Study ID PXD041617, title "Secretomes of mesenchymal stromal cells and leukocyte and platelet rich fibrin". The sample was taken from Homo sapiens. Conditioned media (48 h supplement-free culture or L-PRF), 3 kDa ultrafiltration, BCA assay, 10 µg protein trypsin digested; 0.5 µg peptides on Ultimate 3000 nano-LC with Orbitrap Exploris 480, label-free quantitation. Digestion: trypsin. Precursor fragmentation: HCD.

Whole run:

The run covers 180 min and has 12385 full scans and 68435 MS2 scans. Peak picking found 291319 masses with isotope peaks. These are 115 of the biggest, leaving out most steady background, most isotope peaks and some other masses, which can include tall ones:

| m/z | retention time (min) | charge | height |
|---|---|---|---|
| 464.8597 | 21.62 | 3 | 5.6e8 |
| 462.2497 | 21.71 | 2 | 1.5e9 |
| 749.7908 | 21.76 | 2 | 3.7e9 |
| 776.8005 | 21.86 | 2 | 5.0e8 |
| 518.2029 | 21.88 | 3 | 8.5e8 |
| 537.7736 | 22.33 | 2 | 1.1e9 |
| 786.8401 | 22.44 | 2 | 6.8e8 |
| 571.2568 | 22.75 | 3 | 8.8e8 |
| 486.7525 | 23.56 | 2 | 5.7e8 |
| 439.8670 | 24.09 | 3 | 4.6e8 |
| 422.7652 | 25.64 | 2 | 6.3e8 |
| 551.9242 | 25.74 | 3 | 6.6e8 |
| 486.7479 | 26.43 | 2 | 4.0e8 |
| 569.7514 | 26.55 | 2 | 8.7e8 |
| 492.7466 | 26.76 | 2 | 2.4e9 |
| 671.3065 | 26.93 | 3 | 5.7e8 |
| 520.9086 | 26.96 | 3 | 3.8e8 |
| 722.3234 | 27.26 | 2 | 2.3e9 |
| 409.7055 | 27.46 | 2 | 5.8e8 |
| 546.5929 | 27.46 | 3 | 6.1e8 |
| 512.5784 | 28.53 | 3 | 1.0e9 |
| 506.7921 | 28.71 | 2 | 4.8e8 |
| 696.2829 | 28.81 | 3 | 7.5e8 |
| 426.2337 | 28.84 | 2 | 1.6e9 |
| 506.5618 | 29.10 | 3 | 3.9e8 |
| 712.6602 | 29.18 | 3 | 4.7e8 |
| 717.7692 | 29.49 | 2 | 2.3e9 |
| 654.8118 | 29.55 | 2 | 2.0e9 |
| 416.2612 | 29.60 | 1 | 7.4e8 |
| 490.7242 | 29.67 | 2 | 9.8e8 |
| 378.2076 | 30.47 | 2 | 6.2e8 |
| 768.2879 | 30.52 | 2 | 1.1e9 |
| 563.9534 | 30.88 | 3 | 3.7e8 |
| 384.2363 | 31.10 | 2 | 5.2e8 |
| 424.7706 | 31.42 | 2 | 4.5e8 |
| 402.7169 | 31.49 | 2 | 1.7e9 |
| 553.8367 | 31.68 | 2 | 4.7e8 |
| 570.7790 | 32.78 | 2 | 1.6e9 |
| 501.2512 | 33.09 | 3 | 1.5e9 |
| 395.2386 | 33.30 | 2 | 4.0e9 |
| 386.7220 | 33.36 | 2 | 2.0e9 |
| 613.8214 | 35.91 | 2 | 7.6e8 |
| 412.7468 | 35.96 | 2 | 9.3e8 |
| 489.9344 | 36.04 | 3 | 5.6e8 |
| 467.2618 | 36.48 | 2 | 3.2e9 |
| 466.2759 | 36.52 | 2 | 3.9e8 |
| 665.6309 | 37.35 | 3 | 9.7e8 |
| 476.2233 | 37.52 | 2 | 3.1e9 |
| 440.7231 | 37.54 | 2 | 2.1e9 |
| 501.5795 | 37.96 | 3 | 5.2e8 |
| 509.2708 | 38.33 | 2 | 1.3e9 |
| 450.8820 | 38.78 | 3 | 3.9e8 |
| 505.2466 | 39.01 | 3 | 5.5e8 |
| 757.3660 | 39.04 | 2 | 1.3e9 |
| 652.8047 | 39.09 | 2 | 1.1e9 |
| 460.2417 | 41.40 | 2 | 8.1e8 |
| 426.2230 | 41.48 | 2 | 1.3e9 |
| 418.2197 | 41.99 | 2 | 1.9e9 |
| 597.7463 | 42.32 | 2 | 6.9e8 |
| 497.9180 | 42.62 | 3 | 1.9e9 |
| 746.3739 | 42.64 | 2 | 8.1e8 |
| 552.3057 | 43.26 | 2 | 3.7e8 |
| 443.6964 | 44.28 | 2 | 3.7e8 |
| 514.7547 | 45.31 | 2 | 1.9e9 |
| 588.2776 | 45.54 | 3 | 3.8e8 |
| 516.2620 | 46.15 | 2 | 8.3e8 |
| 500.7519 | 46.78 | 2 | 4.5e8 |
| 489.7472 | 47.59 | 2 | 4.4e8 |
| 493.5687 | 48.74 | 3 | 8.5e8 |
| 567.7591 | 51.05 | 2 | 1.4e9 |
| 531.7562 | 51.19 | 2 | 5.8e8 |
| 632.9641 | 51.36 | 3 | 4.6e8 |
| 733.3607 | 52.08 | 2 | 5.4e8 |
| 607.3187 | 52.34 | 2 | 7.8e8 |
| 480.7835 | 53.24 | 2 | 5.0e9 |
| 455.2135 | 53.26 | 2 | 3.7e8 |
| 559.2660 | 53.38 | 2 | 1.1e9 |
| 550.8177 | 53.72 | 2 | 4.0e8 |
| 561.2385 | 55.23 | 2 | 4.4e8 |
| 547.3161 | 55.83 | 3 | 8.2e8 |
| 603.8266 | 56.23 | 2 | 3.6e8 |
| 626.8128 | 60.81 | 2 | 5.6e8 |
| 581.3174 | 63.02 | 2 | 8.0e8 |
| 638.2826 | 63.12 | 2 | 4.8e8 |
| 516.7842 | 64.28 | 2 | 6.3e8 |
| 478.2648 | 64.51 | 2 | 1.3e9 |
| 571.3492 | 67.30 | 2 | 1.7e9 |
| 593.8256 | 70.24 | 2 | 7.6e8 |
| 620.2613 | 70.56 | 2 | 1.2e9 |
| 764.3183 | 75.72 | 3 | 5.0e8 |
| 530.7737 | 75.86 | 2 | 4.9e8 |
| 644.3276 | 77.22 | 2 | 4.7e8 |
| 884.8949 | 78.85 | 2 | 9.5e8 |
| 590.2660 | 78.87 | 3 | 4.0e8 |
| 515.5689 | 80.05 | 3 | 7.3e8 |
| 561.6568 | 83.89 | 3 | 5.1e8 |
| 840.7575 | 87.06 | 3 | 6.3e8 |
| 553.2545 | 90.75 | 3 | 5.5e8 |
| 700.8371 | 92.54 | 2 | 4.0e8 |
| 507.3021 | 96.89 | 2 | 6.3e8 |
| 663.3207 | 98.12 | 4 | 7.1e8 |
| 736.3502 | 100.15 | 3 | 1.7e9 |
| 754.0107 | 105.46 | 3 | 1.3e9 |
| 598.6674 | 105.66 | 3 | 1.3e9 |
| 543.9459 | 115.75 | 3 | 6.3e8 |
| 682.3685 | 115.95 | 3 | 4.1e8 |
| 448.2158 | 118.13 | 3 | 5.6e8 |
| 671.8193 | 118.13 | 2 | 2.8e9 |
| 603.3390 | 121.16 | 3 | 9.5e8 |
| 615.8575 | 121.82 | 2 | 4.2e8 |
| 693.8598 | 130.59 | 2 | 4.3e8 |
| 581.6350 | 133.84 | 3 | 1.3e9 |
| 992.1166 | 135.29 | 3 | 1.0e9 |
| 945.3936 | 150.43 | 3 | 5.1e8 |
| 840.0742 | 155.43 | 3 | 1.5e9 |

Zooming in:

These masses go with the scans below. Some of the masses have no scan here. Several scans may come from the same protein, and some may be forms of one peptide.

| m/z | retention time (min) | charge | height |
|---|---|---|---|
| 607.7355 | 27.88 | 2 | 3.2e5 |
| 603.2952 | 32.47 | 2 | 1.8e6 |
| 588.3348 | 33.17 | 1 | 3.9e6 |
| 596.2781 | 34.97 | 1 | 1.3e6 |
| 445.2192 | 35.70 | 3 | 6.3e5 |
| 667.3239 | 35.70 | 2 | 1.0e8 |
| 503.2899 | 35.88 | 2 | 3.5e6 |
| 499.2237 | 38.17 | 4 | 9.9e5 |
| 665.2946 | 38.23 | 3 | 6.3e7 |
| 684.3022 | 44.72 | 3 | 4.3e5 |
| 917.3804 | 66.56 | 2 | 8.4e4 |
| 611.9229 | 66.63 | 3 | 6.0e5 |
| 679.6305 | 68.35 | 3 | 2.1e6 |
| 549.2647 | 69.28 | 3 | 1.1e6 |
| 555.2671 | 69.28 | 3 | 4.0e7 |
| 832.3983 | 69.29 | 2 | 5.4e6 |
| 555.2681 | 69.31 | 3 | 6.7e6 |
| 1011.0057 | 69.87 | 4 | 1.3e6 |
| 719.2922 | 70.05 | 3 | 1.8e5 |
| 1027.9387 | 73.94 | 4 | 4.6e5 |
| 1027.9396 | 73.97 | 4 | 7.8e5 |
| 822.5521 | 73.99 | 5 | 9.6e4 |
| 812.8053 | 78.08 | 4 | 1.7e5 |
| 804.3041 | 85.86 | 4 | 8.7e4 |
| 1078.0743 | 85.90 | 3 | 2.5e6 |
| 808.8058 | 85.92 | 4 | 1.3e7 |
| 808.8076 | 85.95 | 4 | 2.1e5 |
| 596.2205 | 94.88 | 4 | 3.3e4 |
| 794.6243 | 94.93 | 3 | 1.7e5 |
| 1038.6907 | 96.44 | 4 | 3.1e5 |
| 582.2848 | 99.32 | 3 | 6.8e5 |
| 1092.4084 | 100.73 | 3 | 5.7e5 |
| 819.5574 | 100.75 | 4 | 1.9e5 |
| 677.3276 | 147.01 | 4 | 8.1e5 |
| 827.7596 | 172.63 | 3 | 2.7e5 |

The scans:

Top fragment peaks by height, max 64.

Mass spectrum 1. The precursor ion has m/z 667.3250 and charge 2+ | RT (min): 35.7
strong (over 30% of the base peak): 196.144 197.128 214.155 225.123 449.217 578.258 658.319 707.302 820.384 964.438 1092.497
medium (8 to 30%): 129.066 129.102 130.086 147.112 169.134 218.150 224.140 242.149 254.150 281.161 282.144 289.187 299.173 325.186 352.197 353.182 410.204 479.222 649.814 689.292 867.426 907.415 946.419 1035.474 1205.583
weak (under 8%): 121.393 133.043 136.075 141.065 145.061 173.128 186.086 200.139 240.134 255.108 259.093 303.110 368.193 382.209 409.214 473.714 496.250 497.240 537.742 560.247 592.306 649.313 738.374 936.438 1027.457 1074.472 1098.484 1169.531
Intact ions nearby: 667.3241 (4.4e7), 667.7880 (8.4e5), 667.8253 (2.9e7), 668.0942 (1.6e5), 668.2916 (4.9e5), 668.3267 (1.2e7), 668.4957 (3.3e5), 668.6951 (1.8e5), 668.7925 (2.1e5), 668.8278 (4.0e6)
Interpretation: QLGAGSIEEC[Carbamidomethyl]AAK (confidence 99%)
Peaks accounted for:
  129.066 int GA
  129.102 y1-H2O
  130.086 y1-NH3
  133.043 imm. C(cam)
  145.061 int GS
  147.112 y1
  186.086 int GAG
  200.139 y2-H2O
  214.155 a2
  218.150 y2
  224.140 b2-H2O
  225.123 b2-NH3
  242.149 b2
  259.093 int EE
  281.161 b3-H2O
  282.144 b3-NH3
  289.187 y3
  299.173 b3
  303.110 int C[Carbamidomethyl]AA
  352.197 b4-H2O
  353.182 b4-NH3
  409.214 b5-H2O
  410.204 b5-NH3
  449.217 y4
  473.714 y9-H2O++
  496.250 b6-H2O
  497.240 b6-NH3
  537.742 y11-H2O++
  560.247 y5-H2O
  578.258 y5
  658.319 p-H2O++
  689.292 y6-H2O
  707.302 y6
  738.374 b8-H2O
  820.384 y7
  867.426 b9-H2O
  907.415 y8
  946.419 y9-H2O
  964.438 y9
  1027.457 b10-H2O
  1035.474 y10
  1092.497 y11
  1098.484 b11-H2O
  1169.531 b12-H2O
  1205.583 y12

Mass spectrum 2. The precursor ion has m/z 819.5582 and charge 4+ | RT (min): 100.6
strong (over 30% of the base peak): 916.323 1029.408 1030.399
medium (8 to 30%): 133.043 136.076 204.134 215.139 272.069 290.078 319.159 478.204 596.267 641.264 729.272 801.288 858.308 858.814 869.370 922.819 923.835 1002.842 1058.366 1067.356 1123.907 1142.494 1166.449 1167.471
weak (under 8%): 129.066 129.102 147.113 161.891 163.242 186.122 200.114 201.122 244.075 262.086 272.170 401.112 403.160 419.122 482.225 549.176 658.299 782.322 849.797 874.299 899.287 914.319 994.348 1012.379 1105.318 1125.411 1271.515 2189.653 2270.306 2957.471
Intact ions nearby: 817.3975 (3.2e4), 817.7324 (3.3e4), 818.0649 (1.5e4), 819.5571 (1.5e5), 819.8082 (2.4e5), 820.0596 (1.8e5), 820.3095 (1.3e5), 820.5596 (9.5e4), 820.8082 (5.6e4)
Interpretation: [Carbamyl]-RYDYC[Carbamidomethyl]DILEC[Carbamidomethyl]EEEC[Carbamidomethyl]MHC[Carbamidomethyl]SGENYDGK (confidence 85%)
Peaks accounted for:
  129.102 y1-H2O
  133.043 imm. C(cam)
  136.076 imm. Y
  147.113 y1
  186.122 y2-H2O
  200.114 b1
  204.134 y2
  262.086 int EC[Carbamidomethyl]-CO
  272.069 int EC[Carbamidomethyl]-H2O
  290.078 int EC[Carbamidomethyl]
  319.159 y3
  401.112 int EC[Carbamidomethyl]E-H2O
  419.122 int EC[Carbamidomethyl]E
  478.204 b3
  482.225 y4
  596.267 y5
  641.264 b4
  729.272 y12++
  782.322 y7
  801.288 b5
  849.797 y14-NH3++
  858.308 y14++
  858.814 y14++ 13C
  869.370 y8
  899.287 b6-NH3
  914.319 y15-NH3++
  916.323 b6
  922.819 y15++
  994.348 y16-NH3++
  1002.842 y16++
  1012.379 b7-NH3
  1029.408 b7
  1058.366 y17-H2O++
  1067.356 y17++
  1123.907 b16++
  1142.494 b8
  1166.449 y10
  1271.515 b9

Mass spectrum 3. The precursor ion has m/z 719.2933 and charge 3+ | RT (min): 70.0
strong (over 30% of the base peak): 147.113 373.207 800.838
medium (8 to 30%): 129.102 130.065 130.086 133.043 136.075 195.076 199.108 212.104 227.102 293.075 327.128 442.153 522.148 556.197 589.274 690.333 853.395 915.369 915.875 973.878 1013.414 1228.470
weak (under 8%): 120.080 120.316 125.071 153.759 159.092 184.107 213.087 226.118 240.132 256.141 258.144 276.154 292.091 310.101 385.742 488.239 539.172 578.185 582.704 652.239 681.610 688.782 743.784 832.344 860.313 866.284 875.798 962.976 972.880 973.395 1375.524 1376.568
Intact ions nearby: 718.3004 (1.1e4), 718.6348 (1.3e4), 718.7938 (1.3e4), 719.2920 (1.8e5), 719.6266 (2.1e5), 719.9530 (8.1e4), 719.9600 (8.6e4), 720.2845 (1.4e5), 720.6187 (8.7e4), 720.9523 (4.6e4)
Interpretation: NPDNDPQGPWC[Carbamidomethyl]YTTDPEK + a sodium ion in place of a proton (+21.982 Da) (site open) (confidence 90%)
Peaks accounted for:
  129.102 y1-H2O
  130.086 y1-NH3
  133.043 imm. C(cam)
  136.075 imm. Y
  147.113 y1
  159.092 imm. W
  184.107 a2
  195.076 b2-NH3
  199.108 int PE-CO
  212.104 b2
  213.087 int PD
  226.118 int PQ
  227.102 int PE
  258.144 y2-H2O
  276.154 y2
  310.101 b3-NH3
  327.128 b3
  373.207 y3
  488.239 y4
  578.185 b5
  589.274 y5
  690.333 y6
  853.395 y7
  860.313 b8
  915.369 y15++
  915.875 y15++ 13C
  972.880 y16++
  1013.414 y8

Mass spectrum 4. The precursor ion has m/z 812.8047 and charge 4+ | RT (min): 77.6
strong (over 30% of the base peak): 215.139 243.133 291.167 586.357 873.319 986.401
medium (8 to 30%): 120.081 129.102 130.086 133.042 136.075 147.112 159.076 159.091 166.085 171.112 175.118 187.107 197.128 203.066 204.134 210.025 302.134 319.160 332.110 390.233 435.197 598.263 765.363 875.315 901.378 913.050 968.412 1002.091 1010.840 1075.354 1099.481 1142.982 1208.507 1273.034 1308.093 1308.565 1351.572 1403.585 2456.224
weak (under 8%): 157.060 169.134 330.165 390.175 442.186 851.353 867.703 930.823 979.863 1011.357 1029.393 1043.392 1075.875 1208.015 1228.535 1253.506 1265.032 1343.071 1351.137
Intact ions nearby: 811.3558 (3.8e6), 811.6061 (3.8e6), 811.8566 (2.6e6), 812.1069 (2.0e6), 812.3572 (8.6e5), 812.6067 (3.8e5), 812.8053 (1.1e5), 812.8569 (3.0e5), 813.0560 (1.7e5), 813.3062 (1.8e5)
Against scan 2, the neutral mass is about 27.01 Da lighter. Recurring here: scan 2's y1, y2 and y3.
Interpretation: RYDYC[Carbamidomethyl]DILEC[Carbamidomethyl]EEEC[Carbamidomethyl]M[Oxidation]HC[Carbamidomethyl]SGENYDGK (confidence 90%)
Peaks accounted for:
  129.102 y1-H2O
  130.086 y1-NH3
  133.042 imm. C(cam)
  136.075 imm. Y
  147.112 y1
  187.107 y2-NH3
  204.134 y2
  302.134 y3-NH3
  319.160 y3
  435.197 b3
  598.263 b4
  851.353 y8-H2O
  873.319 b6
  930.823 y15++
  986.401 b7
  1010.840 y16++
  1029.393 y9
  1075.354 y17++
  1099.481 b8
  1228.535 b9

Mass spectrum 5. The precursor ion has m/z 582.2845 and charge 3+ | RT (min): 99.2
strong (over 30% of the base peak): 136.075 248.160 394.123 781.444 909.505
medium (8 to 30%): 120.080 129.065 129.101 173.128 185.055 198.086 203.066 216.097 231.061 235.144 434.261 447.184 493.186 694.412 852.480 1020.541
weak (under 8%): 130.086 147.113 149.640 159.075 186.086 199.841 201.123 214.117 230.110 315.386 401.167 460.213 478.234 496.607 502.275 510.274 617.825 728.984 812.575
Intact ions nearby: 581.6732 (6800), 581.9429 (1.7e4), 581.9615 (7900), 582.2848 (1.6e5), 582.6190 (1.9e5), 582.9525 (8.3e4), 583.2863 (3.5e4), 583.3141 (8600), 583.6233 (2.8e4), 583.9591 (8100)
Interpretation: DDYVNTQGASLFSVTK (confidence 99%)
Peaks accounted for:
  120.080 imm. F
  129.065 int GA
  129.101 y1-H2O
  130.086 y1-NH3
  136.075 imm. Y
  147.113 y1
  159.075 int AS
  173.128 int SL-CO
  186.086 int QG
  198.086 int NT-H2O
  201.123 int SL
  203.066 a2
  214.117 int VN
  216.097 int NT
  231.061 b2
  248.160 y2
  394.123 b3
  434.261 y4
  510.274 y10-H2O++
  617.825 y12-H2O++
  694.412 y6
  781.444 y7
  852.480 y8
  909.505 y9
  1020.541 y10-NH3

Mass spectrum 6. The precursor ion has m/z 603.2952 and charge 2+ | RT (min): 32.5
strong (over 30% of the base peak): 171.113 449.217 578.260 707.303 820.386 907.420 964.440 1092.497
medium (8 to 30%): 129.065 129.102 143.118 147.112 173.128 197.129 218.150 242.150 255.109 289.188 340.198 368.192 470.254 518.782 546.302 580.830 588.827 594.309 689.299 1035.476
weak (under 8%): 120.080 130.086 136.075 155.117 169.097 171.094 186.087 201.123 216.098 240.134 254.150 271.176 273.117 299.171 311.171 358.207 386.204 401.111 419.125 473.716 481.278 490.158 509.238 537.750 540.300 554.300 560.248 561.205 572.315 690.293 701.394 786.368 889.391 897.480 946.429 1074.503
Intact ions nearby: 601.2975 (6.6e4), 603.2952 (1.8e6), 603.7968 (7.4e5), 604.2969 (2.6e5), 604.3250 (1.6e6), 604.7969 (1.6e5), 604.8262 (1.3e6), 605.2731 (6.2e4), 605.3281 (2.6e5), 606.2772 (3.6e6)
Relative to scan 1, this peptide measures about 128.06 Da lighter. The peaks in common include scan 1's y4, y5, y6, y7, y8, y9, y10 and y11. Shifted by that mass: that scan's b3 to 171.113 (b2 here).
Interpretation: LGAGSIEEC[Carbamidomethyl]AAK (confidence 99%)
Peaks accounted for:
  129.065 int GA
  129.102 y1-H2O
  130.086 y1-NH3
  143.118 a2
  147.112 y1
  171.113 b2
  186.087 int GAG
  201.123 y2-NH3
  216.098 int AGS
  218.150 y2
  242.150 b3
  271.176 y3-H2O
  273.117 int GAGS
  289.188 y3
  299.171 b4
  358.207 a5
  368.192 b5-H2O
  386.204 b5
  401.111 int EEC[Carbamidomethyl]-H2O
  419.125 int EEC[Carbamidomethyl]
  449.217 y4
  473.716 y9-H2O++
  481.278 b6-H2O
  490.158 int EEC[Carbamidomethyl]A
  509.238 y10-H2O++
  537.750 y11-H2O++
  560.248 y5-H2O
  578.260 y5
  689.299 y6-H2O
  707.303 y6
  820.386 y7
  907.420 y8
  946.429 y9-H2O
  964.440 y9
  1035.476 y10
  1092.497 y11

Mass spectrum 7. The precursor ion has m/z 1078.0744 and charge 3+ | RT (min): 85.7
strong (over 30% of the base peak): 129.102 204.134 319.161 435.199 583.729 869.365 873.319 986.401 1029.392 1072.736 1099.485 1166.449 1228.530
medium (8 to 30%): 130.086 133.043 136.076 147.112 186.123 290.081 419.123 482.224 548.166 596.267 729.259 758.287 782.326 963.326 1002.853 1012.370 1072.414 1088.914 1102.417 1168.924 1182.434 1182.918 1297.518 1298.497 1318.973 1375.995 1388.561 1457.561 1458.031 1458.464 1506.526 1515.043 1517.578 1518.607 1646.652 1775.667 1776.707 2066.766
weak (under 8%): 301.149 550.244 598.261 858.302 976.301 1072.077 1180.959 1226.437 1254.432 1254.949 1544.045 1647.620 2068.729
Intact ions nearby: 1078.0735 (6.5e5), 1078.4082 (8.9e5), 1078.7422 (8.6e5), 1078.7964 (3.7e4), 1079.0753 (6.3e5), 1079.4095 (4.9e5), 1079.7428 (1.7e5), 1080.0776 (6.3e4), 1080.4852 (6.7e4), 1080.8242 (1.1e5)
Against scan 4, this peptide measures about 15.99 Da lighter. The peaks in common include scan 4's b6, b7, b8, b9, y1, y2, y3 and y9. Moved by the same mass, divided by the ion's charge: scan 4's y16++ to 1002.853.
Interpretation: RYDYC[Carbamidomethyl]DILEC[Carbamidomethyl]EEEC[Carbamidomethyl]MHC[Carbamidomethyl]SGENYDGK (confidence 99%)
Peaks accounted for:
  129.102 y1-H2O
  130.086 y1-NH3
  133.043 imm. C(cam)
  136.076 imm. Y
  147.112 y1
  186.123 y2-H2O
  204.134 y2
  290.081 int EC[Carbamidomethyl]
  301.149 y3-H2O
  319.161 y3
  419.123 int EC[Carbamidomethyl]E
  435.199 b3
  482.224 y4
  548.166 int EC[Carbamidomethyl]EE
  550.244 b8++
  583.729 y10++
  596.267 y5
  598.261 b4
  729.259 y12++
  758.287 b5
  782.326 y7
  858.302 y14++
  869.365 y8
  873.319 b6
  986.401 b7
  1002.853 y16++
  1012.370 y9-NH3
  1029.392 y9
  1072.077 p-H2O+++
  1072.414 p-H2O+++ 13C
  1099.485 b8
  1102.417 b16++
  1166.449 y10
  1182.434 b17++
  1228.530 b9
  1318.973 b20++
  1375.995 b21++
  1388.561 b10
  1506.526 b23-NH3++
  1515.043 b23++
  1646.652 b12
  1775.667 b13
  2066.766 b15

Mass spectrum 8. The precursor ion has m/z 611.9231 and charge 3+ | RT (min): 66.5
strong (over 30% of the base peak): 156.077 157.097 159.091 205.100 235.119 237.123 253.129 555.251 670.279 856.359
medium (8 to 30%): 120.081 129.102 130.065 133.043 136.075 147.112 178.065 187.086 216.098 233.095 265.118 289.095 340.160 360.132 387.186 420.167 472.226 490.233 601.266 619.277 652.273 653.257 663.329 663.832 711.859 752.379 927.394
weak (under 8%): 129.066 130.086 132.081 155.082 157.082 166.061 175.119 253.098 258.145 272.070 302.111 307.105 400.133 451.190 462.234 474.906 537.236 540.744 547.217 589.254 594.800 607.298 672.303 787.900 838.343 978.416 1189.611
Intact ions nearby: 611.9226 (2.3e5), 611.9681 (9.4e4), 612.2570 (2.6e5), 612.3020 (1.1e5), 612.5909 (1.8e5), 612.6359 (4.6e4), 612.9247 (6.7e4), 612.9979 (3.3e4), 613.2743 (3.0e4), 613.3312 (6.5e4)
Interpretation: TMSGLEC[Carbamidomethyl]QAWDSQSPH (confidence 99%)
Peaks accounted for:
  133.043 imm. C(cam)
  156.077 y1
  159.091 imm. W
  205.100 a2
  216.098 int SQ
  233.095 b2
  235.119 y2-H2O
  253.129 y2
  258.145 int SGL
  289.095 int C[Carbamidomethyl]Q
  302.111 int WD
  340.160 y3
  360.132 int C[Carbamidomethyl]QA
  387.186 int SGLE
  420.167 y7-NH3++
  451.190 y4-NH3
  472.226 b5-H2O
  490.233 b5
  537.236 y5-H2O
  555.251 y5
  601.266 b6-H2O
  619.277 b6
  652.273 y6-H2O
  653.257 y6-NH3
  670.279 y6
  838.343 y7-H2O
  856.359 y7
  927.394 y8

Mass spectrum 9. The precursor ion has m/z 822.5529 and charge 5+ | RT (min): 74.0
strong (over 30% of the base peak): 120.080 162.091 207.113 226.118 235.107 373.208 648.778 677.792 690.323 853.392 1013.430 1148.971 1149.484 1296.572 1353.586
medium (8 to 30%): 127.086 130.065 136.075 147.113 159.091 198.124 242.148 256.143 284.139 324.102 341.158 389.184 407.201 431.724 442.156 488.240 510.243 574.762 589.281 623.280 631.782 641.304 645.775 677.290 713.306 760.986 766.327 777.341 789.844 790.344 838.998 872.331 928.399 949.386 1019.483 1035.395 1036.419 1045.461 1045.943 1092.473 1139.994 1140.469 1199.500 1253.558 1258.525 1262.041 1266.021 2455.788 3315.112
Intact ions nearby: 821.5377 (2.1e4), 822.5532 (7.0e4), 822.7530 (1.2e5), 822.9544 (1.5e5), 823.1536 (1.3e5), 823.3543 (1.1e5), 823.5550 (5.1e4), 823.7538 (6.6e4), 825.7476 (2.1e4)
Against scan 3, this peptide measures about 1952.87 Da heavier. Shared peaks include that scan's y1, y3, y4, y5, y6, y7 and y8.
Interpretation: FSPATHPSEGLEENYC[Carbamidomethyl]RNPDNDPQGPWC[Carbamidomethyl]YTTDPEK (confidence 90%)
Peaks accounted for:
  120.080 imm. F
  136.075 imm. Y
  147.113 y1
  159.091 imm. W
  198.124 int PQ-CO
  207.113 a2
  226.118 int PQ
  235.107 b2
  256.143 int PW-CO
  284.139 int PW
  324.102 int YC[Carbamidomethyl]
  341.158 int GPW
  373.208 y3
  407.201 int PATH
  442.156 int PDND
  488.240 y4
  589.281 y5
  641.304 b6
  648.778 y10++
  677.290 y11++
  677.792 y11++ 13C
  690.323 y6
  789.844 y13++
  790.344 y13++ 13C
  853.392 y7
  1013.430 y8
  1045.461 b18++
  1140.469 b29+++
  1199.500 y9
  1253.558 b12
  1266.021 b22++
  1296.572 y10
  1353.586 y11

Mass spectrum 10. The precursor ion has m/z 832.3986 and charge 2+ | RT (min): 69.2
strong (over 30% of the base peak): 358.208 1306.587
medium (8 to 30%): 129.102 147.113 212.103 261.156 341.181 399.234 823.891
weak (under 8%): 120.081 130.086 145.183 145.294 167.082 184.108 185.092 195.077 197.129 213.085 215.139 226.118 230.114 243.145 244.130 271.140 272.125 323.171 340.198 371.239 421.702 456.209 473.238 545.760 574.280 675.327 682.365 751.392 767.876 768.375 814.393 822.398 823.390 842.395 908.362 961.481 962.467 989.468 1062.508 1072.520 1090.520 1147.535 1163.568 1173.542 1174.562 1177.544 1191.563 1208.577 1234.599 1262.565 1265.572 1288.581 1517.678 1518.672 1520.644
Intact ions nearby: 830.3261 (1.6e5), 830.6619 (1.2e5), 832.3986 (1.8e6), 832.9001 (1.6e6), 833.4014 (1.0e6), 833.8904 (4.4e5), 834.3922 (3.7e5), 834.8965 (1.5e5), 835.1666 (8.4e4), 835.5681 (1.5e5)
Interpretation: ELRPWC[Carbamidomethyl]FTTDPNK (confidence 99%)
Peaks accounted for:
  120.081 imm. F
  129.102 y1-H2O
  130.086 y1-NH3
  147.113 y1
  184.108 int PN-CO
  185.092 int DP-CO
  212.103 int PN
  213.085 int DP
  215.139 a2
  243.145 y2-H2O
  244.130 y2-NH3
  261.156 y2
  340.198 y3-H2O
  341.181 y3-NH3
  358.208 y3
  371.239 a3
  399.234 b3
  421.702 b6++
  456.209 y4-NH3
  473.238 y4
  545.760 b8++
  574.280 y5
  675.327 y6
  682.365 b5
  767.876 y12++
  768.375 y12++ 13C
  822.398 y7
  823.390 p-H2O++
  823.891 p-NH3++
  842.395 b6
  989.468 b7
  1090.520 b8
  1163.568 a9
  1173.542 b9-H2O
  1191.563 b9
  1265.572 y10
  1288.581 b10-H2O
  1306.587 b10
  1517.678 b12
  1518.672 b12 13C

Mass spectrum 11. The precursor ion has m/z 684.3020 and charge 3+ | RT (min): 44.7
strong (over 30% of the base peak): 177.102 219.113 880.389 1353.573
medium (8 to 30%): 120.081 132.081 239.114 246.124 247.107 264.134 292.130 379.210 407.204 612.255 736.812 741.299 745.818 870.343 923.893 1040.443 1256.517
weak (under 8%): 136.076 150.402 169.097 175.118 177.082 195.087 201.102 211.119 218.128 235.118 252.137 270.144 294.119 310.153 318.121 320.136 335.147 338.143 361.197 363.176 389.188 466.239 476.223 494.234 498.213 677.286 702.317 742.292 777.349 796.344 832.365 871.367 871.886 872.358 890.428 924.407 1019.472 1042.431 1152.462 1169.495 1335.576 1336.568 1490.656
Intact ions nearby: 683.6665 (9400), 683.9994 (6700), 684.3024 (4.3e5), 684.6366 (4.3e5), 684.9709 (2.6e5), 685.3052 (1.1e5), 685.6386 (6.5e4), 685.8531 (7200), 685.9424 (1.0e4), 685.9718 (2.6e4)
Interpretation: [Carbamidomethyl]-FSPATHPSEGLEENYC[Carbamidomethyl]R (confidence 85%)
Peaks accounted for:
  120.081 imm. F
  136.076 imm. Y
  169.097 int PA
  175.118 y1
  177.102 a1
  211.119 int TH-CO
  235.118 int HP
  239.114 int TH
  264.134 a2
  270.144 int PAT
  292.130 b2
  310.153 int ATH
  318.121 y2-NH3
  335.147 y2
  389.188 b3
  407.204 int PATH
  498.213 y3
  612.255 y4
  677.286 y11++
  736.812 y12-H2O++
  741.299 y5
  745.818 y12++
  777.349 b14++
  796.344 y13++
  870.343 y6
  871.367 y15-H2O++
  871.886 y15-NH3++
  880.389 y15++
  923.893 y16++
  1040.443 y8
  1152.462 y9-NH3
  1169.495 y9
  1256.517 y10
  1335.576 y11-H2O
  1336.568 y11-NH3
  1353.573 y11
  1490.656 y12

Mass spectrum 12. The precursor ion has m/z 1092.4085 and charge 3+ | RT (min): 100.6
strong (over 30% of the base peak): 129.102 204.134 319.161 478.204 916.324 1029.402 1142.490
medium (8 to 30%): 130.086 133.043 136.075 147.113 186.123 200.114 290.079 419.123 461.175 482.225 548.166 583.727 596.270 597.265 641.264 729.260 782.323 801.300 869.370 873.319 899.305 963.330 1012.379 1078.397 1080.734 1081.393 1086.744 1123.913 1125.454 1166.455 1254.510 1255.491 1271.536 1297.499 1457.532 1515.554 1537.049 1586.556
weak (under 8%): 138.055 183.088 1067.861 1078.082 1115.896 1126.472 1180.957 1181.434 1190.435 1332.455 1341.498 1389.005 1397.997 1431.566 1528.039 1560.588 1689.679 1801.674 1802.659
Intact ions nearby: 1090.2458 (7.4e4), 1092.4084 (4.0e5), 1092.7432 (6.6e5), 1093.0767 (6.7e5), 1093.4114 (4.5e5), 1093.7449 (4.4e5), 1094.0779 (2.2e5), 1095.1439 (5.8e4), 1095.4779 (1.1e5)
Same neutral mass as scan 2, in a different charge state and at about the same time. Shared peaks include scan 2's y2, y3, y4, y5, y7, y8, y10 and y12++.
Interpretation: [Carbamyl]-RYDYC[Carbamidomethyl]DILEC[Carbamidomethyl]EEEC[Carbamidomethyl]MHC[Carbamidomethyl]SGENYDGK (confidence 90%)
Peaks accounted for:
  129.102 y1-H2O
  130.086 y1-NH3
  133.043 imm. C(cam)
  136.075 imm. Y
  147.113 y1
  186.123 y2-H2O
  200.114 b1
  204.134 y2
  290.079 int EC[Carbamidomethyl]
  319.161 y3
  419.123 int EC[Carbamidomethyl]E
  461.175 b3-NH3
  478.204 b3
  482.225 y4
  548.166 int EC[Carbamidomethyl]EE
  583.727 y10++
  596.270 y5
  641.264 b4
  729.260 y12++
  782.323 y7
  801.300 b5
  869.370 y8
  899.305 b6-NH3
  916.324 b6
  1012.379 b7-NH3
  1029.402 b7
  1086.744 p-NH3+++
  1123.913 b16++
  1125.454 b8-NH3
  1142.490 b8
  1166.455 y10
  1254.510 b9-NH3
  1271.536 b9
  1297.499 y11
  1389.005 b21-NH3++
  1431.566 b10
  1457.532 y12
  1528.039 b23-NH3++
  1560.588 b11
  1586.556 y13
  1801.674 b13-NH3

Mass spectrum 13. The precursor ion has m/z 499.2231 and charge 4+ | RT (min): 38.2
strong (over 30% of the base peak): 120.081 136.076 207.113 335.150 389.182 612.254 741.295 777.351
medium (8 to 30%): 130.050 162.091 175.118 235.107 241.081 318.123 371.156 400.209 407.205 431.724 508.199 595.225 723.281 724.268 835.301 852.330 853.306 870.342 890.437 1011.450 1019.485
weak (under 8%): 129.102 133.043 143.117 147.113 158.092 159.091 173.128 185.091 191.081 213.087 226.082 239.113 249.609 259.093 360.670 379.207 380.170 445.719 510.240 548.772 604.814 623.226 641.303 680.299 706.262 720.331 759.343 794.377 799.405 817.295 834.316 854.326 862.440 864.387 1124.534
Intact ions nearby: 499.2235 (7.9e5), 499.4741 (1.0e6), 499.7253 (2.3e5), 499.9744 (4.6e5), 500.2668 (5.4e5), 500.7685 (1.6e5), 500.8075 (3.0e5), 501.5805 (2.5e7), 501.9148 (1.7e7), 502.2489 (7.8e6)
Relative to scan 11, the neutral mass is about 57.02 Da lighter. Shared peaks include scan 11's y1, y2, y4, y5 and y6. Moved by the same mass: that scan's b2 to 235.107.
Interpretation: FSPATHPSEGLEENYC[Carbamidomethyl]R (confidence 99%)
Peaks accounted for:
  120.081 imm. F
  133.043 imm. C(cam)
  136.076 imm. Y
  158.092 y1-NH3
  175.118 y1
  185.091 int SP
  207.113 a2
  235.107 b2
  239.113 int TH
  241.081 int EE-H2O
  249.609 y3++
  259.093 int EE
  318.123 y2-NH3
  335.150 y2
  371.156 y5++
  407.205 int PATH
  595.225 y4-NH3
  612.254 y4
  641.303 b6
  723.281 y5-H2O
  724.268 y5-NH3
  741.295 y5
  852.330 y6-H2O
  853.306 y6-NH3
  870.342 y6
  1011.450 b10
  1124.534 b11

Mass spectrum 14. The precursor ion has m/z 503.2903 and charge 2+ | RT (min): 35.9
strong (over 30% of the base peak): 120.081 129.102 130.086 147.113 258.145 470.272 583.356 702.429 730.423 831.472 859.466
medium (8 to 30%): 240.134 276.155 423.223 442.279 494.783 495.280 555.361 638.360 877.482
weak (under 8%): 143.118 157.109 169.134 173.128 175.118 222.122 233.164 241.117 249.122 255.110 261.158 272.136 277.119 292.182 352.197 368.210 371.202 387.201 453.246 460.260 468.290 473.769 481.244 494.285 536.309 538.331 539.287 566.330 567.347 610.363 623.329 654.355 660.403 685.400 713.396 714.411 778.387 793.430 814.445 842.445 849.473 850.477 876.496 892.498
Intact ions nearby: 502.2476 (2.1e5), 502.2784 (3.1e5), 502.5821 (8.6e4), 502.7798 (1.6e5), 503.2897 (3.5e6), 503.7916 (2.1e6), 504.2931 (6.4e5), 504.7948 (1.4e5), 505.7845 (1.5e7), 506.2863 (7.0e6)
Interpretation: RDVVLFEK (confidence 99%)
Peaks accounted for:
  120.081 imm. F
  129.102 y1-H2O
  130.086 y1-NH3
  147.113 y1
  233.164 int LF-CO
  249.122 int FE-CO
  255.110 b2-NH3
  258.145 y2-H2O
  261.158 int LF
  272.136 b2
  276.155 y2
  277.119 int FE
  292.182 b5++
  371.202 b3
  423.223 y3
  442.279 a4
  453.246 b4-NH3
  470.272 b4
  494.285 p-H2O++
  536.309 y4
  555.361 a5
  566.330 b5-NH3
  583.356 b5
  702.429 a6
  713.396 b6-NH3
  730.423 b6
  831.472 a7
  842.445 b7-NH3
  849.473 y7
  850.477 y7 13C
  859.466 b7

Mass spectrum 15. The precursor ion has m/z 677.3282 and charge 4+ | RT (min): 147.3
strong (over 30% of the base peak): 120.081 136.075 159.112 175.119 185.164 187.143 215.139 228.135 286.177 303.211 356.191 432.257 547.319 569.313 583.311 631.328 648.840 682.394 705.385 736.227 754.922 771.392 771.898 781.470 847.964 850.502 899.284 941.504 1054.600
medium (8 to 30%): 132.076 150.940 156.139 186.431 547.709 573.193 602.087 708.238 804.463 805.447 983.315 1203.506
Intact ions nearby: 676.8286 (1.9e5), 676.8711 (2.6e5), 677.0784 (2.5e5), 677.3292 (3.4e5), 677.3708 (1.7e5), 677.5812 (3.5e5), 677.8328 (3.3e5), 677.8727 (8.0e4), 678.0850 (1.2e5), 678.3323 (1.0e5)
Interpretation: no peptide assigned

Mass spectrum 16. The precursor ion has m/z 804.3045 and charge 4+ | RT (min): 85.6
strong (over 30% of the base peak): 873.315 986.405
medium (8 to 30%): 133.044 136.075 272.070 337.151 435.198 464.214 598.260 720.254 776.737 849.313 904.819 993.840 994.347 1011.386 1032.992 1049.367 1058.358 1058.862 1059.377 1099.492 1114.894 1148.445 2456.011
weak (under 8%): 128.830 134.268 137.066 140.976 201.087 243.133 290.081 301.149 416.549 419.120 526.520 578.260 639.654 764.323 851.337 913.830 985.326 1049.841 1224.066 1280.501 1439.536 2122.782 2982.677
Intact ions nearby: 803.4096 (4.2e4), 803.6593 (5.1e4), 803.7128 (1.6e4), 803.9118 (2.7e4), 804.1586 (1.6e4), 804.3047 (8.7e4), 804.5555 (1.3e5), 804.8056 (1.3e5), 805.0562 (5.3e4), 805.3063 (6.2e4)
Relative to scan 7, the neutral mass is about 18.01 Da lighter. Shared peaks include scan 7's b3, b4, b6, b7 and b8. Moved by the same mass: that scan's y3 to 301.149, y4 to 464.214, y5 to 578.260, y7 to 764.323, y8 to 851.337.
Interpretation: RYDYC[Carbamidomethyl]DILEC[Carbamidomethyl]EEEC[Carbamidomethyl]MHC[Carbamidomethyl]SGENYD[Dehydrated]GK (confidence 85%)
Peaks accounted for:
  133.044 imm. C(cam)
  136.075 imm. Y
  243.133 int LE
  272.070 int EC[Carbamidomethyl]-H2O
  290.081 int EC[Carbamidomethyl]
  301.149 y3
  435.198 b3
  464.214 y4
  578.260 y5
  598.260 b4
  720.254 y12++
  764.323 y7
  849.313 y14++
  851.337 y8
  873.315 b6
  904.819 y15-H2O++
  913.830 y15++
  985.326 y16-NH3++
  986.405 b7
  993.840 y16++
  994.347 y9-NH3
  1011.386 y9
  1049.367 y17-H2O++
  1049.841 y17-NH3++
  1058.358 y17++
  1058.862 y17++ 13C
  1099.492 b8
  1114.894 y18++
  1148.445 y10
  1439.536 y12

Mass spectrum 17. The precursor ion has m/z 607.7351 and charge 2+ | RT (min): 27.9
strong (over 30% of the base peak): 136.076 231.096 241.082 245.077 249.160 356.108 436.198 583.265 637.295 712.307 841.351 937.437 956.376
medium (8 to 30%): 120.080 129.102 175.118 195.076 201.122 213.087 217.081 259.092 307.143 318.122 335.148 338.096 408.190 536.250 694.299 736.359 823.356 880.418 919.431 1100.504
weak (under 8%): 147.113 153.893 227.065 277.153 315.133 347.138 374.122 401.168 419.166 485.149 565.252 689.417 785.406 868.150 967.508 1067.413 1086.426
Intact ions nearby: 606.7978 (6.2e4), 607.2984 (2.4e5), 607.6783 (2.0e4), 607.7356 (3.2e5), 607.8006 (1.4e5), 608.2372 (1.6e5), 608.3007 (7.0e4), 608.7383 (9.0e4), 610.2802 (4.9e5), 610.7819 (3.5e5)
Interpretation: EEDEEFTC[Carbamidomethyl]R (confidence 99%)
Peaks accounted for:
  120.080 imm. F
  175.118 y1
  217.081 int ED-CO
  227.065 int ED-H2O
  231.096 a2
  241.082 b2-H2O
  245.077 int ED
  259.092 b2
  318.122 y2-NH3
  335.148 y2
  356.108 b3-H2O
  374.122 b3
  419.166 y3-NH3
  436.198 y3
  485.149 b4-H2O
  565.252 y4-H2O
  583.265 y4
  694.299 y5-H2O
  712.307 y5
  841.351 y6
  956.376 y7
  1067.413 y8-H2O

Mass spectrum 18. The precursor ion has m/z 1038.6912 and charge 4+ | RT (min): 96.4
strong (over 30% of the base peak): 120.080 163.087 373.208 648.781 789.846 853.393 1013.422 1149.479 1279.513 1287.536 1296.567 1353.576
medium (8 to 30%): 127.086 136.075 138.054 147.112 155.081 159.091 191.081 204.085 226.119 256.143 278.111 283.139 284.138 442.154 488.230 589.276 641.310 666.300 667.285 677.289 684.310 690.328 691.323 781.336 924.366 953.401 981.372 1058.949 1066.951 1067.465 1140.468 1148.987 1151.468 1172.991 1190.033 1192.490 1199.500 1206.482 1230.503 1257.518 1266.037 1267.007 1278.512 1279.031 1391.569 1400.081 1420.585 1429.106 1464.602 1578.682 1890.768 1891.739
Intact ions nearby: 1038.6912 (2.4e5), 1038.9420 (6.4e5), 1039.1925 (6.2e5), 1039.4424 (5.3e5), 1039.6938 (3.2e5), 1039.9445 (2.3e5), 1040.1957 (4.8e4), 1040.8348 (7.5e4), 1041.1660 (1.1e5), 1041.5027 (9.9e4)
Relative to scan 9, this peptide measures about 43.01 Da heavier. Recurring here: scan 9's y6, y7, y8, y9, y10++, y11, y11++ and y13++. Shifted by that mass, divided by the ion's charge: that scan's b2 to 278.111, b6 to 684.310, b12 to 1296.567, b18++ to 1066.951, b22++ to 1287.536.
Interpretation: [Carbamyl]-FSPATHPSEGLEENYC[Carbamidomethyl]RNPDNDPQGPWC[Carbamidomethyl]YTTDPEK (confidence 85%)
Peaks accounted for:
  120.080 imm. F
  127.086 int GP-CO
  136.075 imm. Y
  147.112 y1
  155.081 int GP
  159.091 imm. W
  163.087 a1
  191.081 b1
  226.119 int PQ
  256.143 int PW-CO
  278.111 b2
  283.139 int PQG
  284.138 int PW
  373.208 y3
  442.154 int PDND
  488.230 y4
  589.276 y5
  648.781 y10++
  666.300 b6-H2O
  677.289 y11++
  684.310 b6
  690.328 y6
  781.336 y13-NH3++
  789.846 y13++
  853.393 y7
  1013.422 y8
  1066.951 b18++
  1172.991 b20++
  1199.500 y9
  1278.512 b22-H2O++
  1279.031 b22-NH3++
  1279.513 y10-NH3
  1287.536 b22++
  1296.567 b12
  1353.576 y11
  1391.569 b24-NH3++
  1400.081 b24++
  1464.602 y12-NH3
  1578.682 y13

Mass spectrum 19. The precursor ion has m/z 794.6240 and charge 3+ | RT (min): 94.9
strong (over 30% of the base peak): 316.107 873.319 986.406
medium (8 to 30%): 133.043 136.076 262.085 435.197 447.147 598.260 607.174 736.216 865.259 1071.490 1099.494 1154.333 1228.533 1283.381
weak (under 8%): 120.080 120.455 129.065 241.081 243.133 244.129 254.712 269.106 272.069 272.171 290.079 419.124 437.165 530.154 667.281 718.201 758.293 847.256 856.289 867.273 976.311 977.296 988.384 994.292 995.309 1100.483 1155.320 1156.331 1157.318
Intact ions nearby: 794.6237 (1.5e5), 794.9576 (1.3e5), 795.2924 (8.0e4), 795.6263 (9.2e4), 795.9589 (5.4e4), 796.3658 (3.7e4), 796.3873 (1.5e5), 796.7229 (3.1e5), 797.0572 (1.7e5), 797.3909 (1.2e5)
Compared with scan 7, the neutral mass is about 850.35 Da lighter. The peaks in common include that scan's b3, b4, b5, b6, b7, b8 and b9. Moved by the same mass: that scan's y10 to 316.107 (y2 here).
Interpretation: RYDYC[Carbamidomethyl]DILEC[Carbamidomethyl]EEEC[Carbamidomethyl]MHC[Carbamidomethyl] (confidence 99%)
Peaks accounted for:
  133.043 imm. C(cam)
  136.076 imm. Y
  243.133 int LE
  262.085 int EC[Carbamidomethyl]-CO
  269.106 int MH
  272.069 int EC[Carbamidomethyl]-H2O
  290.079 int EC[Carbamidomethyl]
  316.107 y2
  419.124 int EC[Carbamidomethyl]E
  435.197 b3
  437.165 b6++
  447.147 y3
  598.260 b4
  607.174 y4
  718.201 y5-H2O
  736.216 y5
  758.293 b5
  847.256 y6-H2O
  856.289 b6-NH3
  865.259 y6
  873.319 b6
  976.311 y7-H2O
  986.406 b7
  994.292 y7
  1071.490 a8
  1099.494 b8
  1154.333 y8
  1228.533 b9
  1283.381 y9

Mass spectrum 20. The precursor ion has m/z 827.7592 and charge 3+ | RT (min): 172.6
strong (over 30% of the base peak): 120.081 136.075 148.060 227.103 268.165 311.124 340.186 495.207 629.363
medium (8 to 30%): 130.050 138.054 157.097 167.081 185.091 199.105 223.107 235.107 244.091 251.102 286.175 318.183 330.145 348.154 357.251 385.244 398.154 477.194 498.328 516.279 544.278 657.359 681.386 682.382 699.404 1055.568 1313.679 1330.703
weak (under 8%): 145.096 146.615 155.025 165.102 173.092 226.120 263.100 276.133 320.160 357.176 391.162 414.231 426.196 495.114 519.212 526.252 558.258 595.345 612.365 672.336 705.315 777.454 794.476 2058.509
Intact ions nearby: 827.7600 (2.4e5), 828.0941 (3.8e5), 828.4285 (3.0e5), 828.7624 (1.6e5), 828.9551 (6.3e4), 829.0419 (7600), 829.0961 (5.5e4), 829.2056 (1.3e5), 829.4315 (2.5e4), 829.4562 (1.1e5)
Interpretation: ATLVLNSLQDFQPELFGLPSYE (confidence 99%)
Peaks accounted for:
  120.081 imm. F
  130.050 y1-H2O
  136.075 imm. Y
  145.096 a2
  148.060 y1
  157.097 int PS-CO
  167.081 int PS-H2O
  173.092 b2
  185.091 int PS
  199.105 int PE-CO
  223.107 int SY-CO
  226.120 int QP
  227.103 int PE
  235.107 int DF-CO
  244.091 int QD
  251.102 int SY
  263.100 int DF
  268.165 b3-H2O
  276.133 int FQ
  286.175 b3
  311.124 y2
  318.183 int LFG
  330.145 int PSY-H2O
  340.186 int PEL
  348.154 int PSY
  357.176 int LQD
  357.251 a4
  385.244 b4
  391.162 int QDF
  398.154 y3
  414.231 int VLNS
  477.194 y4-H2O
  495.207 y4
  498.328 b5
  544.278 int PELFG
  595.345 b6-NH3
  612.365 b6
  657.359 int PELFGL
  681.386 b7-H2O
  682.382 b7-NH3
  699.404 b7
  794.476 b8-H2O
  1055.568 b10
  1313.679 b12-NH3
  1330.703 b12

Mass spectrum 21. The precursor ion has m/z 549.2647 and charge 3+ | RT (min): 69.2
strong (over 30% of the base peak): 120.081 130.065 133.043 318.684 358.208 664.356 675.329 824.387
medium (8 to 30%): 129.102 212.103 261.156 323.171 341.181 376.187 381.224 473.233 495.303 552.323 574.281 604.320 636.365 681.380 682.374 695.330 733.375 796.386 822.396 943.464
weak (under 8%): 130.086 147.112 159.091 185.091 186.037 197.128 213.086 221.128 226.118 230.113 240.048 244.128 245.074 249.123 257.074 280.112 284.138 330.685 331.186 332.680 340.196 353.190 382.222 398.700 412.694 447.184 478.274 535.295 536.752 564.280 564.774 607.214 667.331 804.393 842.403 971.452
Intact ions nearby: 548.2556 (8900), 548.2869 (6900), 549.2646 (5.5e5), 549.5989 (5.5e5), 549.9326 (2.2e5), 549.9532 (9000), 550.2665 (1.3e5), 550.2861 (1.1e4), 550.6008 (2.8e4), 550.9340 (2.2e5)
Relative to scan 10, the neutral mass is about 18.01 Da lighter. The peaks in common include that scan's y1, y2, y3, y4, y5, y6 and y7. Moved by the same mass, divided by the ion's charge: scan 10's b3 to 381.224, b5 to 664.356, b6 to 824.387, b6++ to 412.694, b7 to 971.452.
Interpretation: [Glu->pyro-Glu]-ELRPWC[Carbamidomethyl]FTTDPNK (confidence 70%)
Peaks accounted for:
  120.081 imm. F
  129.102 y1-H2O
  130.086 y1-NH3
  133.043 imm. C(cam)
  147.112 y1
  159.091 imm. W
  185.091 int DP-CO
  197.128 a2
  212.103 int PN
  213.086 int DP
  221.128 int FT-CO
  244.128 y2-NH3
  249.123 int FT
  261.156 y2
  284.138 int PW
  332.680 b5++
  340.196 y3-H2O
  341.181 y3-NH3
  358.208 y3
  381.224 b3
  412.694 b6++
  473.233 y4
  478.274 b4
  536.752 b8++
  574.281 y5
  664.356 b5
  675.329 y6
  796.386 a6
  804.393 y7-H2O
  822.396 y7
  824.387 b6
  943.464 a7
  971.452 b7

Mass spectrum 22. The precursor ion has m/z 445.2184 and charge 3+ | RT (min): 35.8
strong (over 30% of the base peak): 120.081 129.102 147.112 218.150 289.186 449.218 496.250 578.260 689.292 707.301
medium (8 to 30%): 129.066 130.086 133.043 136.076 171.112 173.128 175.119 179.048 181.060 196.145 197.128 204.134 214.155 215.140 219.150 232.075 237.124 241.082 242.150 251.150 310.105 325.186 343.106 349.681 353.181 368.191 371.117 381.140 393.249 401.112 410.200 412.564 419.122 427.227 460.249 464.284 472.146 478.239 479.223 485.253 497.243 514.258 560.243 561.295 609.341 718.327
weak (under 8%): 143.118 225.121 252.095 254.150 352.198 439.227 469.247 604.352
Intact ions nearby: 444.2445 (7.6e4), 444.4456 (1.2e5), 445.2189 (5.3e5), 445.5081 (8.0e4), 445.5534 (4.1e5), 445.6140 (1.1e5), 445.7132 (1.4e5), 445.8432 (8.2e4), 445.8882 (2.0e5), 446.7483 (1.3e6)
The same neutral mass as scan 1, at another charge and at about the same time. Recurring here: scan 1's b2, y1, y2, y3, y4, y5 and y6.
Interpretation: QLGAGSIEEC[Carbamidomethyl]AAK (confidence 99%)
Peaks accounted for:
  129.066 int GA
  129.102 y1-H2O
  130.086 y1-NH3
  133.043 imm. C(cam)
  143.118 int LG-CO
  147.112 y1
  171.112 int LG
  214.155 a2
  218.150 y2
  225.121 b2-NH3
  232.075 int C[Carbamidomethyl]A
  242.150 b2
  289.186 y3
  352.198 b4-H2O
  353.181 b4-NH3
  401.112 int EEC[Carbamidomethyl]-H2O
  410.200 b5-NH3
  419.122 int EEC[Carbamidomethyl]
  427.227 b5
  449.218 y4
  496.250 b6-H2O
  497.243 b6-NH3
  514.258 b6
  560.243 y5-H2O
  578.260 y5
  609.341 b7-H2O
  689.292 y6-H2O
  707.301 y6

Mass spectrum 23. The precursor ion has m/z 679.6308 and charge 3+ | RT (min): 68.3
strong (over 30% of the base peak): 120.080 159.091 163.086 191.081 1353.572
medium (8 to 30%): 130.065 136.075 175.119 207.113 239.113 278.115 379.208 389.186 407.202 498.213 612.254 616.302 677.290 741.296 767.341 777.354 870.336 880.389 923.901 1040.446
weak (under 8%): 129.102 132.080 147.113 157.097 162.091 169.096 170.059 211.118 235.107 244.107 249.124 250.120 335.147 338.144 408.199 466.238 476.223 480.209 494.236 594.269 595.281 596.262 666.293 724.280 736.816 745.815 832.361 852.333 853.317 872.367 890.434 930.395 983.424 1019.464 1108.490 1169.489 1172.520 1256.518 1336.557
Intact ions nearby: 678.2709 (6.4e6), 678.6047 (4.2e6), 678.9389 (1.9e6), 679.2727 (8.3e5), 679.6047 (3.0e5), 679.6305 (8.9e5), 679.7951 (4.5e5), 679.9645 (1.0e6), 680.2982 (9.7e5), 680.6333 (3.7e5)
Compared with scan 11, the neutral mass is about 14.01 Da lighter. Recurring here: that scan's y8, y9, y10, y11, y11++, y12++, y15++ and y16++. Shifted by that mass: scan 11's b2 to 278.115.
Interpretation: [Carbamyl]-FSPATHPSEGLEENYC[Carbamidomethyl]R (confidence 90%)
Peaks accounted for:
  120.080 imm. F
  136.075 imm. Y
  163.086 a1
  169.096 int PA
  175.119 y1
  191.081 b1
  211.118 int TH-CO
  239.113 int TH
  250.120 a2
  278.115 b2
  335.147 y2
  407.202 int PATH
  498.213 y3
  612.254 y4
  666.293 b6-H2O
  677.290 y11++
  736.816 y12-H2O++
  741.296 y5
  745.815 y12++
  852.333 y6-H2O
  853.317 y6-NH3
  870.336 y6
  880.389 y15++
  923.901 y16++
  983.424 y7
  1040.446 y8
  1169.489 y9
  1256.518 y10
  1336.557 y11-NH3
  1353.572 y11

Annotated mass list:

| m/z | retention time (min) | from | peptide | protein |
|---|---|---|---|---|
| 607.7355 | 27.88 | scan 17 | EEDEEFTC[Carbamidomethyl]R | PLG |
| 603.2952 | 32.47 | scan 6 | LGAGSIEEC[Carbamidomethyl]AAK | PLG |
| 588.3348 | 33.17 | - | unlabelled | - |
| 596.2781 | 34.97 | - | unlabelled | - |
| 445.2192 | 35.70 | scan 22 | QLGAGSIEEC[Carbamidomethyl]AAK | PLG |
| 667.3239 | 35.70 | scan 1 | QLGAGSIEEC[Carbamidomethyl]AAK | PLG |
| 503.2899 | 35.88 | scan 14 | RDVVLFEK | PLG (or a close relative) |
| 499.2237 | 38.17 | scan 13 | FSPATHPSEGLEENYC[Carbamidomethyl]R | PLG |
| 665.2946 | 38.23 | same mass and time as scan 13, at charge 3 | FSPATHPSEGLEENYC[Carbamidomethyl]R | PLG |
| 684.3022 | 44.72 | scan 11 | [Carbamidomethyl]-FSPATHPSEGLEENYC[Carbamidomethyl]R | PLG |
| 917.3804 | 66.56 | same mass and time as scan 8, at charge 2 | TMSGLEC[Carbamidomethyl]QAWDSQSPH | PLG |
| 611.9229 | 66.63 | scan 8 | TMSGLEC[Carbamidomethyl]QAWDSQSPH | PLG |
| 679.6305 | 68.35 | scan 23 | [Carbamyl]-FSPATHPSEGLEENYC[Carbamidomethyl]R | PLG |
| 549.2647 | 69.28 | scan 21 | [Glu->pyro-Glu]-ELRPWC[Carbamidomethyl]FTTDPNK (uncertain) | PLG, if the peptide is right |
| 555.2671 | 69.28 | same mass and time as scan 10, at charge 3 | ELRPWC[Carbamidomethyl]FTTDPNK | PLG |
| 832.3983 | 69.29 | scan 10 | ELRPWC[Carbamidomethyl]FTTDPNK | PLG |
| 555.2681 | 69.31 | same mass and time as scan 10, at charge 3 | ELRPWC[Carbamidomethyl]FTTDPNK | PLG |
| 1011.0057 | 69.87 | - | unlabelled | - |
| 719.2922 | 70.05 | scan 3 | NPDNDPQGPWC[Carbamidomethyl]YTTDPEK plus a sodium ion in place of a proton (+21.982 Da), site not determined | PLG |
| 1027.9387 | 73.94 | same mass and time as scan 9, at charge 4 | FSPATHPSEGLEENYC[Carbamidomethyl]RNPDNDPQGPWC[Carbamidomethyl]YTTDPEK | PLG |
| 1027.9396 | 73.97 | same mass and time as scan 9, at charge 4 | FSPATHPSEGLEENYC[Carbamidomethyl]RNPDNDPQGPWC[Carbamidomethyl]YTTDPEK | PLG |
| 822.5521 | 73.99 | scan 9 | FSPATHPSEGLEENYC[Carbamidomethyl]RNPDNDPQGPWC[Carbamidomethyl]YTTDPEK | PLG |
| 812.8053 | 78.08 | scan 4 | RYDYC[Carbamidomethyl]DILEC[Carbamidomethyl]EEEC[Carbamidomethyl]M[Oxidation]HC[Carbamidomethyl]SGENYDGK | PLG |
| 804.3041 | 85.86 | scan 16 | RYDYC[Carbamidomethyl]DILEC[Carbamidomethyl]EEEC[Carbamidomethyl]MHC[Carbamidomethyl]SGENYD[Dehydrated]GK | PLG |
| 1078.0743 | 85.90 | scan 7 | RYDYC[Carbamidomethyl]DILEC[Carbamidomethyl]EEEC[Carbamidomethyl]MHC[Carbamidomethyl]SGENYDGK | PLG |
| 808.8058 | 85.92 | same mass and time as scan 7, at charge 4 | RYDYC[Carbamidomethyl]DILEC[Carbamidomethyl]EEEC[Carbamidomethyl]MHC[Carbamidomethyl]SGENYDGK | PLG |
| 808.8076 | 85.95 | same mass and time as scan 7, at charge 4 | RYDYC[Carbamidomethyl]DILEC[Carbamidomethyl]EEEC[Carbamidomethyl]MHC[Carbamidomethyl]SGENYDGK | PLG |
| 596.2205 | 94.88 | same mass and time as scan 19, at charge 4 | RYDYC[Carbamidomethyl]DILEC[Carbamidomethyl]EEEC[Carbamidomethyl]MHC[Carbamidomethyl] | PLG |
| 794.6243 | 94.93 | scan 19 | RYDYC[Carbamidomethyl]DILEC[Carbamidomethyl]EEEC[Carbamidomethyl]MHC[Carbamidomethyl] | PLG |
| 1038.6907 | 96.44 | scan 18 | [Carbamyl]-FSPATHPSEGLEENYC[Carbamidomethyl]RNPDNDPQGPWC[Carbamidomethyl]YTTDPEK | PLG |
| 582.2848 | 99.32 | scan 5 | DDYVNTQGASLFSVTK | PLG |
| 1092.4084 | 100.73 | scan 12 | [Carbamyl]-RYDYC[Carbamidomethyl]DILEC[Carbamidomethyl]EEEC[Carbamidomethyl]MHC[Carbamidomethyl]SGENYDGK | PLG |
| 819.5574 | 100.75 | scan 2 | [Carbamyl]-RYDYC[Carbamidomethyl]DILEC[Carbamidomethyl]EEEC[Carbamidomethyl]MHC[Carbamidomethyl]SGENYDGK | PLG |
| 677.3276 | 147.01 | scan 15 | unlabelled | - |
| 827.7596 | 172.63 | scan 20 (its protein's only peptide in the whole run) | ATLVLNSLQDFQPELFGLPSYE | PUDP (rests on one peptide) |

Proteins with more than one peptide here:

- Scans 1, 2, 3, 4, 5, 6, 7, 8, 9, 10, 11, 12, 13, 14, 16, 17, 18, 19, 22 and 23: 12 peptides of Plasminogen (PLG, P00747). These scans cover residues 23-38, 40-52, 54-62, 89-96, 137-196, 200-215 and 240-252 of its 810 residues. 1 of the peptides could also come from a close relative. Scan 21 may belong here too.